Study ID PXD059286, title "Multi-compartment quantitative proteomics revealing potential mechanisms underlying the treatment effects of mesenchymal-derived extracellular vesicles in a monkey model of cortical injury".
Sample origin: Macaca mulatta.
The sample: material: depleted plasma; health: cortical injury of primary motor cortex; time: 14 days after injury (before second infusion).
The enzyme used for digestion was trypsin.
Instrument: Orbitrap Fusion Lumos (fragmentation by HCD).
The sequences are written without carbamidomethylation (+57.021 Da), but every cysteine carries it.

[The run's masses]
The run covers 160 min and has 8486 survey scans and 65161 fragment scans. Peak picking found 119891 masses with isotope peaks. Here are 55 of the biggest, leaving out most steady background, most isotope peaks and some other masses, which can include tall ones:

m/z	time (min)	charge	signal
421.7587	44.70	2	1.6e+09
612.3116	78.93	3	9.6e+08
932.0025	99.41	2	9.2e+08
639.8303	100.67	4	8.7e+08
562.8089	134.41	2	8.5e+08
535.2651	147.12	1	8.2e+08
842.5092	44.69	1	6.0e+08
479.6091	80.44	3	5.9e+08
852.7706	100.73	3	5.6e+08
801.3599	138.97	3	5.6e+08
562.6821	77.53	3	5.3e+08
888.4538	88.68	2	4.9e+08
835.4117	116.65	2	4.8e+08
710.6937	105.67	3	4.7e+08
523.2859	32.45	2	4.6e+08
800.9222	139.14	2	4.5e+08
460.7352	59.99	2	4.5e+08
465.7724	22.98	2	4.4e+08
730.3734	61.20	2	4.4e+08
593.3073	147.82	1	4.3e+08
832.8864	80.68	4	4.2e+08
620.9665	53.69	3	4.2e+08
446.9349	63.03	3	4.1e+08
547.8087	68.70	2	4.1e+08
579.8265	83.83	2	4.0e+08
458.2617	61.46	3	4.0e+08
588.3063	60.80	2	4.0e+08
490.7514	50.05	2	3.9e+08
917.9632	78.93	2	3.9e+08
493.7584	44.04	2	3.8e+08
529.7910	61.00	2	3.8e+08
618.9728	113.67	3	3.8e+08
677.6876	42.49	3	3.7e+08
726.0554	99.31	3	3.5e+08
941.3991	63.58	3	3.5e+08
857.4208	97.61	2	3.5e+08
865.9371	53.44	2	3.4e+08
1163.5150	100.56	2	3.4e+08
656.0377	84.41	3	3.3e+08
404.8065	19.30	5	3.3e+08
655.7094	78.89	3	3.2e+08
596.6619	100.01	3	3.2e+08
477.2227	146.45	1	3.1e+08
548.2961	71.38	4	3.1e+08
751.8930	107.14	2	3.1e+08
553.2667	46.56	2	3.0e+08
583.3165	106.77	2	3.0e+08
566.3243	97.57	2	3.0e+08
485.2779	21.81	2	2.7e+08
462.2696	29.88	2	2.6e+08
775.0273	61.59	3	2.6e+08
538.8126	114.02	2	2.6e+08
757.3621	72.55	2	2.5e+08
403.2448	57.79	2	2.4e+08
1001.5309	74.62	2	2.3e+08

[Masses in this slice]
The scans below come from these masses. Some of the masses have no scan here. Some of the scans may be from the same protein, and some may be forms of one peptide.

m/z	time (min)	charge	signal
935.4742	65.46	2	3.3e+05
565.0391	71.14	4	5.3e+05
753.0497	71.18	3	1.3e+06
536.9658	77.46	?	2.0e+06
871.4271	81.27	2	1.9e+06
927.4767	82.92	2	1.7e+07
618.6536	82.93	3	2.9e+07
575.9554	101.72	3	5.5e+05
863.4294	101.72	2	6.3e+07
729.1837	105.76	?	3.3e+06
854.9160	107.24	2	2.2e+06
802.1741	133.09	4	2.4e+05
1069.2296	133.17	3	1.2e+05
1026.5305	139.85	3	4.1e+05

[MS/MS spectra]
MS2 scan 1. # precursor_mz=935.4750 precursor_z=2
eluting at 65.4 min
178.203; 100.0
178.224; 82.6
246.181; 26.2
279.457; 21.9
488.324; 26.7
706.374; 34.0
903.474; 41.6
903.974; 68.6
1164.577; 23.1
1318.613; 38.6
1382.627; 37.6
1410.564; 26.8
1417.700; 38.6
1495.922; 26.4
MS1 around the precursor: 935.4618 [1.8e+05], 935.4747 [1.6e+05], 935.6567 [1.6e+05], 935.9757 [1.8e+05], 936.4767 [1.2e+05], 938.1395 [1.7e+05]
Annotation:
246.18: y2 +VK
706.37: y6
1382.63: y12
488.32: b4
1164.58: b10
1417.70: y13-CH4SO
903.47: precursor-CH4SO(2+)
903.97: precursor-CH4SO(2+) M+1
Leading candidate: KLFVTNGEQM(ox)PFSEVK
Estimated confidence: tentative
Alternative assignments: none

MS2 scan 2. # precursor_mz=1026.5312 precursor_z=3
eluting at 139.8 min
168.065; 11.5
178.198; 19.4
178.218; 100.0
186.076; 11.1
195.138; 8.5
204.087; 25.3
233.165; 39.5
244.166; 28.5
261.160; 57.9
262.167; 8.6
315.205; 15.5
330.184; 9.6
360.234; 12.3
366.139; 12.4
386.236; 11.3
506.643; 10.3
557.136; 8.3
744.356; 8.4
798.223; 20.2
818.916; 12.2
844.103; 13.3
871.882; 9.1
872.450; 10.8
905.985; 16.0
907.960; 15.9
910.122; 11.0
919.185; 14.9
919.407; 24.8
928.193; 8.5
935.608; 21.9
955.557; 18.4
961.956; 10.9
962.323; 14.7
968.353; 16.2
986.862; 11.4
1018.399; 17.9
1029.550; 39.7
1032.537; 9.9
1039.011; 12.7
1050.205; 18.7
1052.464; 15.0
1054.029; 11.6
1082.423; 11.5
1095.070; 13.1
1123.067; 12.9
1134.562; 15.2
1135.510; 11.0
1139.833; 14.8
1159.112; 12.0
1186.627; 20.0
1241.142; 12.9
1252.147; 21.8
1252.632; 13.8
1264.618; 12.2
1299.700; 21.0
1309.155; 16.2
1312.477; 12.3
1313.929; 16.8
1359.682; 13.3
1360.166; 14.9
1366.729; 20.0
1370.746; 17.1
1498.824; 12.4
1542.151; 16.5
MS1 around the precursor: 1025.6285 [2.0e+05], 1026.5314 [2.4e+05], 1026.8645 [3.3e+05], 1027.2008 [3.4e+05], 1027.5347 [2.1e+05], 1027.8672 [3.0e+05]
Annotation:
244.17: y2 +PK
315.21: y3 +A
386.24: y4 +A
955.56: y10
1186.63: y12 +CA
1299.70: y13 +L
1370.75: y14 +A
1498.82: y15 +K
1029.55: y20(2+)
1095.07: y21(2+) +M
1159.11: y22(2+) +Q
1252.15: y24(2+) +GE
1309.16: y25(2+) +N
1359.68: y26(2+) +T
261.16: b2 +LF
360.23: b3 +V
1264.62: b11
744.36: b7-NH3
233.17: a2
Leading candidate: LFVTNGEQMPFSEVKALCAGLQATVAAPK
Estimated confidence: firm
Alternative assignments: none

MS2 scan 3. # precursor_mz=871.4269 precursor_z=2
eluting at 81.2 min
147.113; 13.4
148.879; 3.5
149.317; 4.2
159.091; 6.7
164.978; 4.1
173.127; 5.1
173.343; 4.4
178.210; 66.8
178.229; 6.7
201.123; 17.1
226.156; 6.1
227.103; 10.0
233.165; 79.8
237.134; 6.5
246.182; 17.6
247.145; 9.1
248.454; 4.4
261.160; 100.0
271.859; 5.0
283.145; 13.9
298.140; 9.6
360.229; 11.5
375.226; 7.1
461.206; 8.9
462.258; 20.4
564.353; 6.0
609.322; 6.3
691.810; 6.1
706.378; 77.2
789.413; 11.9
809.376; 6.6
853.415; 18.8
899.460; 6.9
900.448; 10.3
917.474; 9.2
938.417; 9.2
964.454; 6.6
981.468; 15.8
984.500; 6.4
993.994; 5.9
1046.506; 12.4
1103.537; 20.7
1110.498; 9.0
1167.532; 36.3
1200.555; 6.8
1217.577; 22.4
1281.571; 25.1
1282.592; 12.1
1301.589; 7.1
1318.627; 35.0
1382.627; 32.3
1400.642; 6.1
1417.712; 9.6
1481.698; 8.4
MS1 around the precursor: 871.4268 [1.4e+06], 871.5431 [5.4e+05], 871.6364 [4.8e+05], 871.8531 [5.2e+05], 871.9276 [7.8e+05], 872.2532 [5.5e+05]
Against scan 2, this peptide measures about 1335.73 Da lighter. The peaks in common include scan 2's b2 and b3. Moved by the same mass, divided by the ion's charge: scan 2's y26(2+) to 691.81 (y12(2+) here).
Annotation:
147.11: y1 +K
246.18: y2 +V
375.23: y3 +E
462.26: y4 +S
609.32: y5 +F
706.38: y6 +P
853.42: y7 +M(ox)
981.47: y8 +Q
1110.50: y9 +E
1167.53: y10 +G
1281.57: y11 +N
1382.63: y12 +T
691.81: y12(2+)
1481.70: y13 +V
261.16: b2 +LF
360.23: b3 +V
789.41: y7-CH4SO
917.47: y8-CH4SO
964.45: y8-NH3
1103.54: y10-CH4SO
1217.58: y11-CH4SO
1318.63: y12-CH4SO
233.17: a2
173.13: int. VT-CO
201.12: int. VT
247.15: int. FV
461.21: int. PFSE
Leading candidate: LFVTNGEQM(ox)PFSEVK
Estimated confidence: firm
Alternative assignments: none

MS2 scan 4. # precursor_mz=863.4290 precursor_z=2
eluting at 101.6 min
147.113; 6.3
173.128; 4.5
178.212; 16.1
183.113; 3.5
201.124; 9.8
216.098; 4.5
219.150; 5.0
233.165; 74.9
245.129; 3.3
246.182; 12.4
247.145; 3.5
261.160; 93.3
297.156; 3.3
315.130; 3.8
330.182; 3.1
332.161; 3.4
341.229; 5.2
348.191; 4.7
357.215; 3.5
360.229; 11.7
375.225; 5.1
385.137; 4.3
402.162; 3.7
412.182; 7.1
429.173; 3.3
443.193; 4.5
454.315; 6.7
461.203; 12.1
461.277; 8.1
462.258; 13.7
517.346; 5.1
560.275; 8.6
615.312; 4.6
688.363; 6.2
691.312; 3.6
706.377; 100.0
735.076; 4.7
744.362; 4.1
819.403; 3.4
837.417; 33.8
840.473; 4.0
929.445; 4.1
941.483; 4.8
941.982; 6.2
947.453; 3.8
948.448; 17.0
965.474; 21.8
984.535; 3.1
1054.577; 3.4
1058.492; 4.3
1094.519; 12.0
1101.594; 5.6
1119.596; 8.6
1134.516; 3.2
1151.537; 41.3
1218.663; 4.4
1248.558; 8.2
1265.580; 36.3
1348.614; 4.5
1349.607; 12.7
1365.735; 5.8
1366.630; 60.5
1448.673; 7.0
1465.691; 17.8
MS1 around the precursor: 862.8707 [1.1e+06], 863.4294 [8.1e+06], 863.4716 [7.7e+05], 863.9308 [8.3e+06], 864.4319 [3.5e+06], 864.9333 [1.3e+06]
Against scan 3, this peptide measures about 16.00 Da lighter. Recurring here: scan 3's b2, b3, y1, y2, y3, y4 and y6. Shifted by that mass: that scan's y7 to 837.42, y8 to 965.47, y9 to 1094.52, y10 to 1151.54, y11 to 1265.58.
Annotation:
147.11: y1 +K
246.18: y2 +V
375.23: y3 +E
462.26: y4 +S
706.38: y6 +PF
837.42: y7 +M
965.47: y8 +Q
1094.52: y9 +E
1151.54: y10 +G
1265.58: y11 +N
1366.63: y12 +T
1465.69: y13 +V
261.16: b2 +LF
360.23: b3 +V
461.28: b4 +T
357.22: y3-H2O
688.36: y6-H2O
819.40: y7-H2O
948.45: y8-NH3
1134.52: y10-NH3
1248.56: y11-NH3
1348.61: y12-H2O
1349.61: y12-NH3
1448.67: y13-NH3
615.31: b6-NH3
744.36: b7-NH3
233.17: a2
173.13: int. VT-CO
183.11: int. VT-H2O
201.12: int. VT
216.10: int. TN
219.15: int. FV-CO
245.13: int. PF
247.15: int. FV
315.13: int. GEQ
330.18: int. FVT-H2O
332.16: int. PFS
348.19: int. FVT
402.16: int. TNGE
429.17: int. NGEQ
461.20: int. PFSE
560.28: int. PFSEV
Leading candidate: LFVTNGEQMPFSEVK
Estimated confidence: firm
Alternative assignments: none

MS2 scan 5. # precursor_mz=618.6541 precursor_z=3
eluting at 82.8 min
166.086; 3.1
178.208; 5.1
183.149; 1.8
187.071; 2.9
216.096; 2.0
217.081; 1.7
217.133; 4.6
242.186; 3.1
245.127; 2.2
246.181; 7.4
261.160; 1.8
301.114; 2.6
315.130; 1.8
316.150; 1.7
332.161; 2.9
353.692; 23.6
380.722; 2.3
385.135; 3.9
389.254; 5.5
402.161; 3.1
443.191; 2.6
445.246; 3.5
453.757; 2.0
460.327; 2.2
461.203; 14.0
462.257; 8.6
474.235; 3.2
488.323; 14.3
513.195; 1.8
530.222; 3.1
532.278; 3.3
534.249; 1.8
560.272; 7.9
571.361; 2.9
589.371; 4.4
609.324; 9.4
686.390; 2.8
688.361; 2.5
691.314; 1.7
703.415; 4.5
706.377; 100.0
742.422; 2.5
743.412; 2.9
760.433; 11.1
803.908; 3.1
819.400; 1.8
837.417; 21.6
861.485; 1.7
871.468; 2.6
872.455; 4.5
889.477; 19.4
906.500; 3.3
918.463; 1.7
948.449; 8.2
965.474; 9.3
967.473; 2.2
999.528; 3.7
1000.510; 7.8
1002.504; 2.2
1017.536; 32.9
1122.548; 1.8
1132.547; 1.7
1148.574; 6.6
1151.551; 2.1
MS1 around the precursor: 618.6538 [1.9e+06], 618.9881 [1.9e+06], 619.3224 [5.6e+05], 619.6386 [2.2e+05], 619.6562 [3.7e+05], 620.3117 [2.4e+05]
Against scan 4, the neutral mass is about 128.10 Da heavier. The peaks in common include that scan's y2, y4, y6, y7 and y8. Shifted by that mass: scan 4's b2 to 389.25 (b3 here), b3 to 488.32 (b4 here), b4 to 589.37 (b5 here).
Annotation:
246.18: y2 +VK
462.26: y4 +SE
609.32: y5 +F
706.38: y6 +P
353.69: y6(2+)
837.42: y7 +M
965.47: y8 +Q
242.19: b2 +KL
389.25: b3 +F
488.32: b4 +V
589.37: b5 +T
703.42: b6 +N
760.43: b7 +G
380.72: b7(2+)
889.48: b8 +E
445.25: b8(2+)
1017.54: b9 +Q
1148.57: b10 +M
688.36: y6-H2O
819.40: y7-H2O
948.45: y8-NH3
474.24: y8-H2O(2+)
571.36: b5-H2O
686.39: b6-NH3
742.42: b7-H2O
743.41: b7-NH3
871.47: b8-H2O
872.46: b8-NH3
999.53: b9-H2O
1000.51: b9-NH3
460.33: a4
861.49: a8
187.07: int. GE
216.10: int. TN
217.08: int. SE
217.13: int. PF-CO
245.13: int. PF
261.16: int. LF
301.11: int. NGE
315.13: int. GEQ
316.15: int. SEV
332.16: int. PFS
402.16: int. TNGE
461.20: int. PFSE
560.27: int. PFSEV
Leading candidate: KLFVTNGEQMPFSEVK
Estimated confidence: firm
Alternative assignments: none

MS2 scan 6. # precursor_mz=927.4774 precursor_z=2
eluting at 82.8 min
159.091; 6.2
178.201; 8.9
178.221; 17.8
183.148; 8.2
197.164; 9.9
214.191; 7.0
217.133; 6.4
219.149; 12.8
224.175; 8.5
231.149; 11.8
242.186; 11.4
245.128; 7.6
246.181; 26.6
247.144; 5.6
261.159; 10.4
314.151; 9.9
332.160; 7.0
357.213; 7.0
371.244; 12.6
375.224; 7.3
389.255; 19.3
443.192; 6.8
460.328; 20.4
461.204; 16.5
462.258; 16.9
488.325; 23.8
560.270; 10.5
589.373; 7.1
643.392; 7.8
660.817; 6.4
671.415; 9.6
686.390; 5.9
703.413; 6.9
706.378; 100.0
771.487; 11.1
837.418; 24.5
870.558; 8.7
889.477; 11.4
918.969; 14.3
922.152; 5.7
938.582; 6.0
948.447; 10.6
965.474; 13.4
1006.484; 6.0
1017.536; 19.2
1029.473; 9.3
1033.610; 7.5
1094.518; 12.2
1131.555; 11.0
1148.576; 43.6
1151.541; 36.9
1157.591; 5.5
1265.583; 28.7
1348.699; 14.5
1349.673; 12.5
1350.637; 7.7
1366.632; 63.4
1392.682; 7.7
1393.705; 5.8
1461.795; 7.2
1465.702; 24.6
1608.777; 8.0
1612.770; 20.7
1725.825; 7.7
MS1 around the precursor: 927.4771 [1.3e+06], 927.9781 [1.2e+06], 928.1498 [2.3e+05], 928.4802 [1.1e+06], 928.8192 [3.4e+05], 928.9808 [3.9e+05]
The same neutral mass as scan 5, at another charge and at about the same time. Recurring here: that scan's b8, b9, b10, y2, y4, y6, y7 and y8.
Annotation:
246.18: y2 +VK
375.22: y3 +E
462.26: y4 +S
706.38: y6 +PF
837.42: y7 +M
965.47: y8 +Q
1094.52: y9 +E
1151.54: y10 +G
1265.58: y11 +N
1366.63: y12 +T
1465.70: y13 +V
1612.77: y14 +F
242.19: b2 +KL
389.26: b3 +F
488.33: b4 +V
589.37: b5 +T
703.41: b6 +N
889.48: b8 +GE
1017.54: b9 +Q
1148.58: b10 +M
1608.78: b14
357.21: y3-H2O
948.45: y8-NH3
224.18: b2-H2O
371.24: b3-H2O
686.39: b6-NH3
1131.56: b10-NH3
214.19: a2
460.33: a4
918.97: precursor-NH3(2+)
217.13: int. PF-CO
219.15: int. FV-CO
245.13: int. PF
247.14: int. FV
261.16: int. LF
314.15: int. PFS-H2O
332.16: int. PFS
461.20: int. PFSE
560.27: int. PFSEV
Leading candidate: KLFVTNGEQMPFSEVK
Estimated confidence: firm
Alternative assignments: none

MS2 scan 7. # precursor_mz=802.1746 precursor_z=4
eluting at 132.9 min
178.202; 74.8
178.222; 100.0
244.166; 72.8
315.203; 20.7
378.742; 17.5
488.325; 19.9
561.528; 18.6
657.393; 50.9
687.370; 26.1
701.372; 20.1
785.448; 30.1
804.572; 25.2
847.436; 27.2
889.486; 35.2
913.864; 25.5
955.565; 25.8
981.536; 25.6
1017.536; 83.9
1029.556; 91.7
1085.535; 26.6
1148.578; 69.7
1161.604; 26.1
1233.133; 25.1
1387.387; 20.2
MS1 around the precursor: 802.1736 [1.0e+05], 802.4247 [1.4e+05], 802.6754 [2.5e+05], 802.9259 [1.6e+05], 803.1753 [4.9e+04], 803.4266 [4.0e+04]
Against scan 2, the neutral mass is about 128.10 Da heavier. Recurring here: that scan's y2, y3, y10 and y20(2+). Moved by the same mass: that scan's b3 to 488.33 (b4 here).
Annotation:
244.17: y2 +PK
315.20: y3 +A
657.39: y7
785.45: y8 +Q
955.57: y10 +GL
1029.56: y20(2+)
488.33: b4
889.49: b8
1017.54: b9 +Q
1148.58: b10 +M
Leading candidate: KLFVTNGEQMPFSEVKALCAGLQATVAAPK
Estimated confidence: good
Alternative assignments: none

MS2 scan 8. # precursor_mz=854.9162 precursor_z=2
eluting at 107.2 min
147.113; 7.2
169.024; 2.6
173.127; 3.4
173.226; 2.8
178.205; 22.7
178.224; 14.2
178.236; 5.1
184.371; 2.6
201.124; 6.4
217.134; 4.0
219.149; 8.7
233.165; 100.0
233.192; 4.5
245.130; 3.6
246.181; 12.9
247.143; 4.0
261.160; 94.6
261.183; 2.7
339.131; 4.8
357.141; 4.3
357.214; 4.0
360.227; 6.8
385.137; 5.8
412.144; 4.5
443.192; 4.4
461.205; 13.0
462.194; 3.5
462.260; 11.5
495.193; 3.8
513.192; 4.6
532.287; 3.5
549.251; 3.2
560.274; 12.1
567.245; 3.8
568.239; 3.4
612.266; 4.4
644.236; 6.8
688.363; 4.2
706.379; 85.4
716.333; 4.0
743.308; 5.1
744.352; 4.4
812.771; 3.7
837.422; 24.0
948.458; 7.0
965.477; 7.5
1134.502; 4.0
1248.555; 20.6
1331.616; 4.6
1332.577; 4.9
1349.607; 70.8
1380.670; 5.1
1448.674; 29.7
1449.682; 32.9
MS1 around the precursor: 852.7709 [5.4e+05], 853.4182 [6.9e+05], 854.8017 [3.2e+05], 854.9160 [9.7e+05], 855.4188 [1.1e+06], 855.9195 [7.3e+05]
Against scan 4, this peptide measures about 17.03 Da lighter. Shared peaks include that scan's b2, b3, y1, y2, y4, y6, y7 and y8. Shifted by that mass: that scan's y11 to 1248.56, y12 to 1349.61, y13 to 1448.67.
Annotation:
147.11: y1 +K
246.18: y2 +V
462.26: y4 +SE
706.38: y6 +PF
837.42: y7 +M
965.48: y8 +Q
1248.56: y11 +N(-nh3)GE
1349.61: y12 +T
1448.67: y13 +V
261.16: b2 +LF
360.23: b3 +V
744.35: b7
357.21: y3-H2O
688.36: y6-H2O
948.46: y8-NH3
1134.50: y10-NH3
1332.58: y12-NH3
716.33: y13-NH3(2+)
233.17: a2
173.13: int. VT-CO
201.12: int. VT
217.13: int. PF-CO
219.15: int. FV-CO
245.13: int. PF
247.14: int. FV
385.14: int. TN(-nh3)GE
412.14: int. N(-nh3)GEQ
461.21: int. PFSE
560.27: int. PFSEV
1449.68: y13 M+1
Leading candidate: LFVTN(-nh3)GEQMPFSEVK
Estimated confidence: tentative
Alternative assignments: none

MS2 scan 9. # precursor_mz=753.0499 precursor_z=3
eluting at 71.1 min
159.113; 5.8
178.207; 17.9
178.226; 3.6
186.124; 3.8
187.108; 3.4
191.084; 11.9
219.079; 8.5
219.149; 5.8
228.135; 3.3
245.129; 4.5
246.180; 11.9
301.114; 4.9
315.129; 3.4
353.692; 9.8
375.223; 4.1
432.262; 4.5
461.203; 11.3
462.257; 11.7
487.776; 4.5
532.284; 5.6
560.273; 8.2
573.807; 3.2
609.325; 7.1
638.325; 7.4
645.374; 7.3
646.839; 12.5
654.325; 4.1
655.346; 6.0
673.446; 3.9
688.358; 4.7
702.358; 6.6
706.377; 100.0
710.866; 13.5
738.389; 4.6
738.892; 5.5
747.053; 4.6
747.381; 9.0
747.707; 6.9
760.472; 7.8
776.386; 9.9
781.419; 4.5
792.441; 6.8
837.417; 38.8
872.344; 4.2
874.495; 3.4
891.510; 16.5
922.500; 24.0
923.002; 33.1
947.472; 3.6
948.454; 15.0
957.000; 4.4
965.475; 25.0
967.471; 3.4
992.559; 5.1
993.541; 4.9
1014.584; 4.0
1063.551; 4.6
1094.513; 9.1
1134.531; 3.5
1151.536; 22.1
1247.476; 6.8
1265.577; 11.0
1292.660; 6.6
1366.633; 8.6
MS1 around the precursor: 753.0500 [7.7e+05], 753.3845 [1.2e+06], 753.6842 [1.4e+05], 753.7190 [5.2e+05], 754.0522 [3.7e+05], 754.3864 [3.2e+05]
Relative to scan 5, the neutral mass is about 403.19 Da heavier. Recurring here: scan 5's y2, y4, y5, y6, y6(2+), y7 and y8. Shifted by that mass: scan 5's b2 to 645.37 (b6 here), b3 to 792.44 (b7 here), b4 to 891.51 (b8 here), b5 to 992.56 (b9 here), b8 to 1292.66 (b12 here).
Annotation:
246.18: y2 +VK
375.22: y3 +E
462.26: y4 +S
609.33: y5 +F
706.38: y6 +P
353.69: y6(2+)
837.42: y7 +M
965.48: y8 +Q
1094.51: y9 +E
1151.54: y10 +G
1265.58: y11 +N
1366.63: y12 +T
1063.55: y19(2+)
219.08: b2 +MS
645.37: b6
792.44: b7 +F
891.51: b8 +V
992.56: b9 +T
1292.66: b12 +NGE
646.84: b12(2+)
710.87: b13(2+) +Q
776.39: b14(2+) +M
688.36: y6-H2O
947.47: y8-H2O
948.45: y8-NH3
487.78: b9-H2O(2+)
573.81: b11-NH3(2+)
638.33: b12-NH3(2+)
702.36: b13-NH3(2+)
191.08: a2
747.05: precursor-H2O(3+)
747.38: precursor-NH3(3+)
186.12: int. GK
245.13: int. PF
301.11: int. NGE
315.13: int. GEQ
461.20: int. PFSE
560.27: int. PFSEV
Leading candidate: MSGKKLFVTNGEQMPFSEVK
Estimated confidence: firm
Alternative assignments: none

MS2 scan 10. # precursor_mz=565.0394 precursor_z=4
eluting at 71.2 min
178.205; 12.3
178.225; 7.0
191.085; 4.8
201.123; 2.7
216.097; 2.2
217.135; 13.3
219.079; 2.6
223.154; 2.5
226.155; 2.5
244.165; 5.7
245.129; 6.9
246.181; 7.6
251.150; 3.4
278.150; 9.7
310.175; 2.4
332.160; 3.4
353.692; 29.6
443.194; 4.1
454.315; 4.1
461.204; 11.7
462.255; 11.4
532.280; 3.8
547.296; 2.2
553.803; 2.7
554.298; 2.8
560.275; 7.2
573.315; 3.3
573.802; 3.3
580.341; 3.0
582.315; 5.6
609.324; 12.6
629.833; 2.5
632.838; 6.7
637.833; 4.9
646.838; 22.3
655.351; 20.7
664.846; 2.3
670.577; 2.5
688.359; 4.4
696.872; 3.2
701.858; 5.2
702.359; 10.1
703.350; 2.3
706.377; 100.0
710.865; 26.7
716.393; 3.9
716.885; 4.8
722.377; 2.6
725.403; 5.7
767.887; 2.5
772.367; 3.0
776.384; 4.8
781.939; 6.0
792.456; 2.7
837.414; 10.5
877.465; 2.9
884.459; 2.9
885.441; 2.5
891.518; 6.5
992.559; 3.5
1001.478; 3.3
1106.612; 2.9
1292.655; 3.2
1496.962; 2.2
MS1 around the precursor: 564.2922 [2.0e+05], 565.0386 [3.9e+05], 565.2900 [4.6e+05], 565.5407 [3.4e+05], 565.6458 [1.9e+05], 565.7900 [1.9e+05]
Same neutral mass as scan 9, at another charge and at about the same time. Shared peaks include scan 9's b13(2+), b14(2+), y2, y4, y5, y6, y6(2+) and y7.
Annotation:
246.18: y2 +VK
462.26: y4 +SE
609.32: y5 +F
706.38: y6 +P
353.69: y6(2+)
837.41: y7 +M
532.28: y19(4+)
219.08: b2 +MS
891.52: b8
992.56: b9 +T
1106.61: b10 +N
553.80: b10(2+)
582.32: b11(2+) +G
1292.66: b12 +E
646.84: b12(2+)
710.87: b13(2+) +Q
776.38: b14(2+) +M
573.32: b11-H2O(2+)
573.80: b11-NH3(2+)
637.83: b12-H2O(2+)
701.86: b13-H2O(2+)
702.36: b13-NH3(2+)
191.09: a2
201.12: int. VT
216.10: int. TN
217.14: int. PF-CO
245.13: int. PF
332.16: int. PFS
461.20: int. PFSE
560.28: int. PFSEV
Leading candidate: MSGKKLFVTNGEQMPFSEVK
Estimated confidence: firm
Alternative assignments: none

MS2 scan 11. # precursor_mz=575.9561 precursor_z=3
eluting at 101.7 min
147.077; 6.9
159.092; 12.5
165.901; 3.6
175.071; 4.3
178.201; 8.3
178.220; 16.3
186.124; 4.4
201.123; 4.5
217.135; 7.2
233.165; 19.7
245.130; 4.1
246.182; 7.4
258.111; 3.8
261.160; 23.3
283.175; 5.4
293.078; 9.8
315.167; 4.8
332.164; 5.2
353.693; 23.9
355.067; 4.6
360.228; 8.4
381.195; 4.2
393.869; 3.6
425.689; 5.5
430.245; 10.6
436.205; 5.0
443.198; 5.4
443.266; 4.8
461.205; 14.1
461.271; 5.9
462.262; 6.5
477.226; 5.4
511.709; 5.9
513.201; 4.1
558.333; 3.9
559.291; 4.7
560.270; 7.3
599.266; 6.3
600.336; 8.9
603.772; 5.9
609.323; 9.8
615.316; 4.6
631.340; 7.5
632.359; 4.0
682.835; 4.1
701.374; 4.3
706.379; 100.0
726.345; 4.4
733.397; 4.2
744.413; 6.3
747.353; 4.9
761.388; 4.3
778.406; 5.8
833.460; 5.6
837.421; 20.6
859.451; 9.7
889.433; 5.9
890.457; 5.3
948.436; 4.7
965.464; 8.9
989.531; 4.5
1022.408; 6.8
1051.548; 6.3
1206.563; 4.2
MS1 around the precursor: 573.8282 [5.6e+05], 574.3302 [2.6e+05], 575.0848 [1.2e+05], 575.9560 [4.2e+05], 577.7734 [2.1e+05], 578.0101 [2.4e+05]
Same neutral mass as scan 4, at another charge and at about the same time. The peaks in common include scan 4's b2, b3, b4, y2, y4, y6, y7 and y8.
Annotation:
246.18: y2 +VK
462.26: y4 +SE
609.32: y5 +F
706.38: y6 +P
353.69: y6(2+)
837.42: y7 +M
965.46: y8 +Q
261.16: b2 +LF
360.23: b3 +V
461.27: b4 +T
761.39: b7 +NGE
889.43: b8 +Q
948.44: y8-NH3
443.27: b4-H2O
615.32: b6-NH3
233.17: a2
201.12: int. VT
217.14: int. PF-CO
245.13: int. PF
258.11: int. EQ
315.17: int. VTN
332.16: int. PFS
461.21: int. PFSE
560.27: int. PFSEV
Leading candidate: LFVTNGEQMPFSEVK
Estimated confidence: firm
Alternative assignments: none

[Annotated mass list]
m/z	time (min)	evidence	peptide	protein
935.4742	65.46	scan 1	KLFVTNGEQM(ox)PFSEVK (uncertain)	a variant or close relative of MBL1, if the peptide is right
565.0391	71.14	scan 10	MSGKKLFVTNGEQMPFSEVK	a variant or close relative of MBL1
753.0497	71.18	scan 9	MSGKKLFVTNGEQMPFSEVK	a variant or close relative of MBL1
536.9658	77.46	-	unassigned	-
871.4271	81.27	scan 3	LFVTNGEQM(ox)PFSEVK	a variant or close relative of MBL1
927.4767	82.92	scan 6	KLFVTNGEQMPFSEVK	a variant or close relative of MBL1
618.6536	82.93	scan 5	KLFVTNGEQMPFSEVK	a variant or close relative of MBL1
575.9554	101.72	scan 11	LFVTNGEQMPFSEVK	a variant or close relative of MBL1
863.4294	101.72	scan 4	LFVTNGEQMPFSEVK	a variant or close relative of MBL1
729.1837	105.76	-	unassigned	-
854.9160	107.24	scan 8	LFVTN(-nh3)GEQMPFSEVK (uncertain)	a variant or close relative of MBL1, if the peptide is right
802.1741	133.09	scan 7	KLFVTNGEQMPFSEVKALCAGLQATVAAPK	a variant or close relative of MBL1
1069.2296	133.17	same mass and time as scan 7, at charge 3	KLFVTNGEQMPFSEVKALCAGLQATVAAPK	a variant or close relative of MBL1
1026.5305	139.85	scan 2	LFVTNGEQMPFSEVKALCAGLQATVAAPK	a variant or close relative of MBL1

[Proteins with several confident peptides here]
- Scans 2, 3, 4, 5, 6, 7, 9, 10 and 11: 5 peptides of Mannose-binding protein C (MBL1, A0A5F7ZTL1) or of its close relatives. Scans 1 and 8 may belong here too.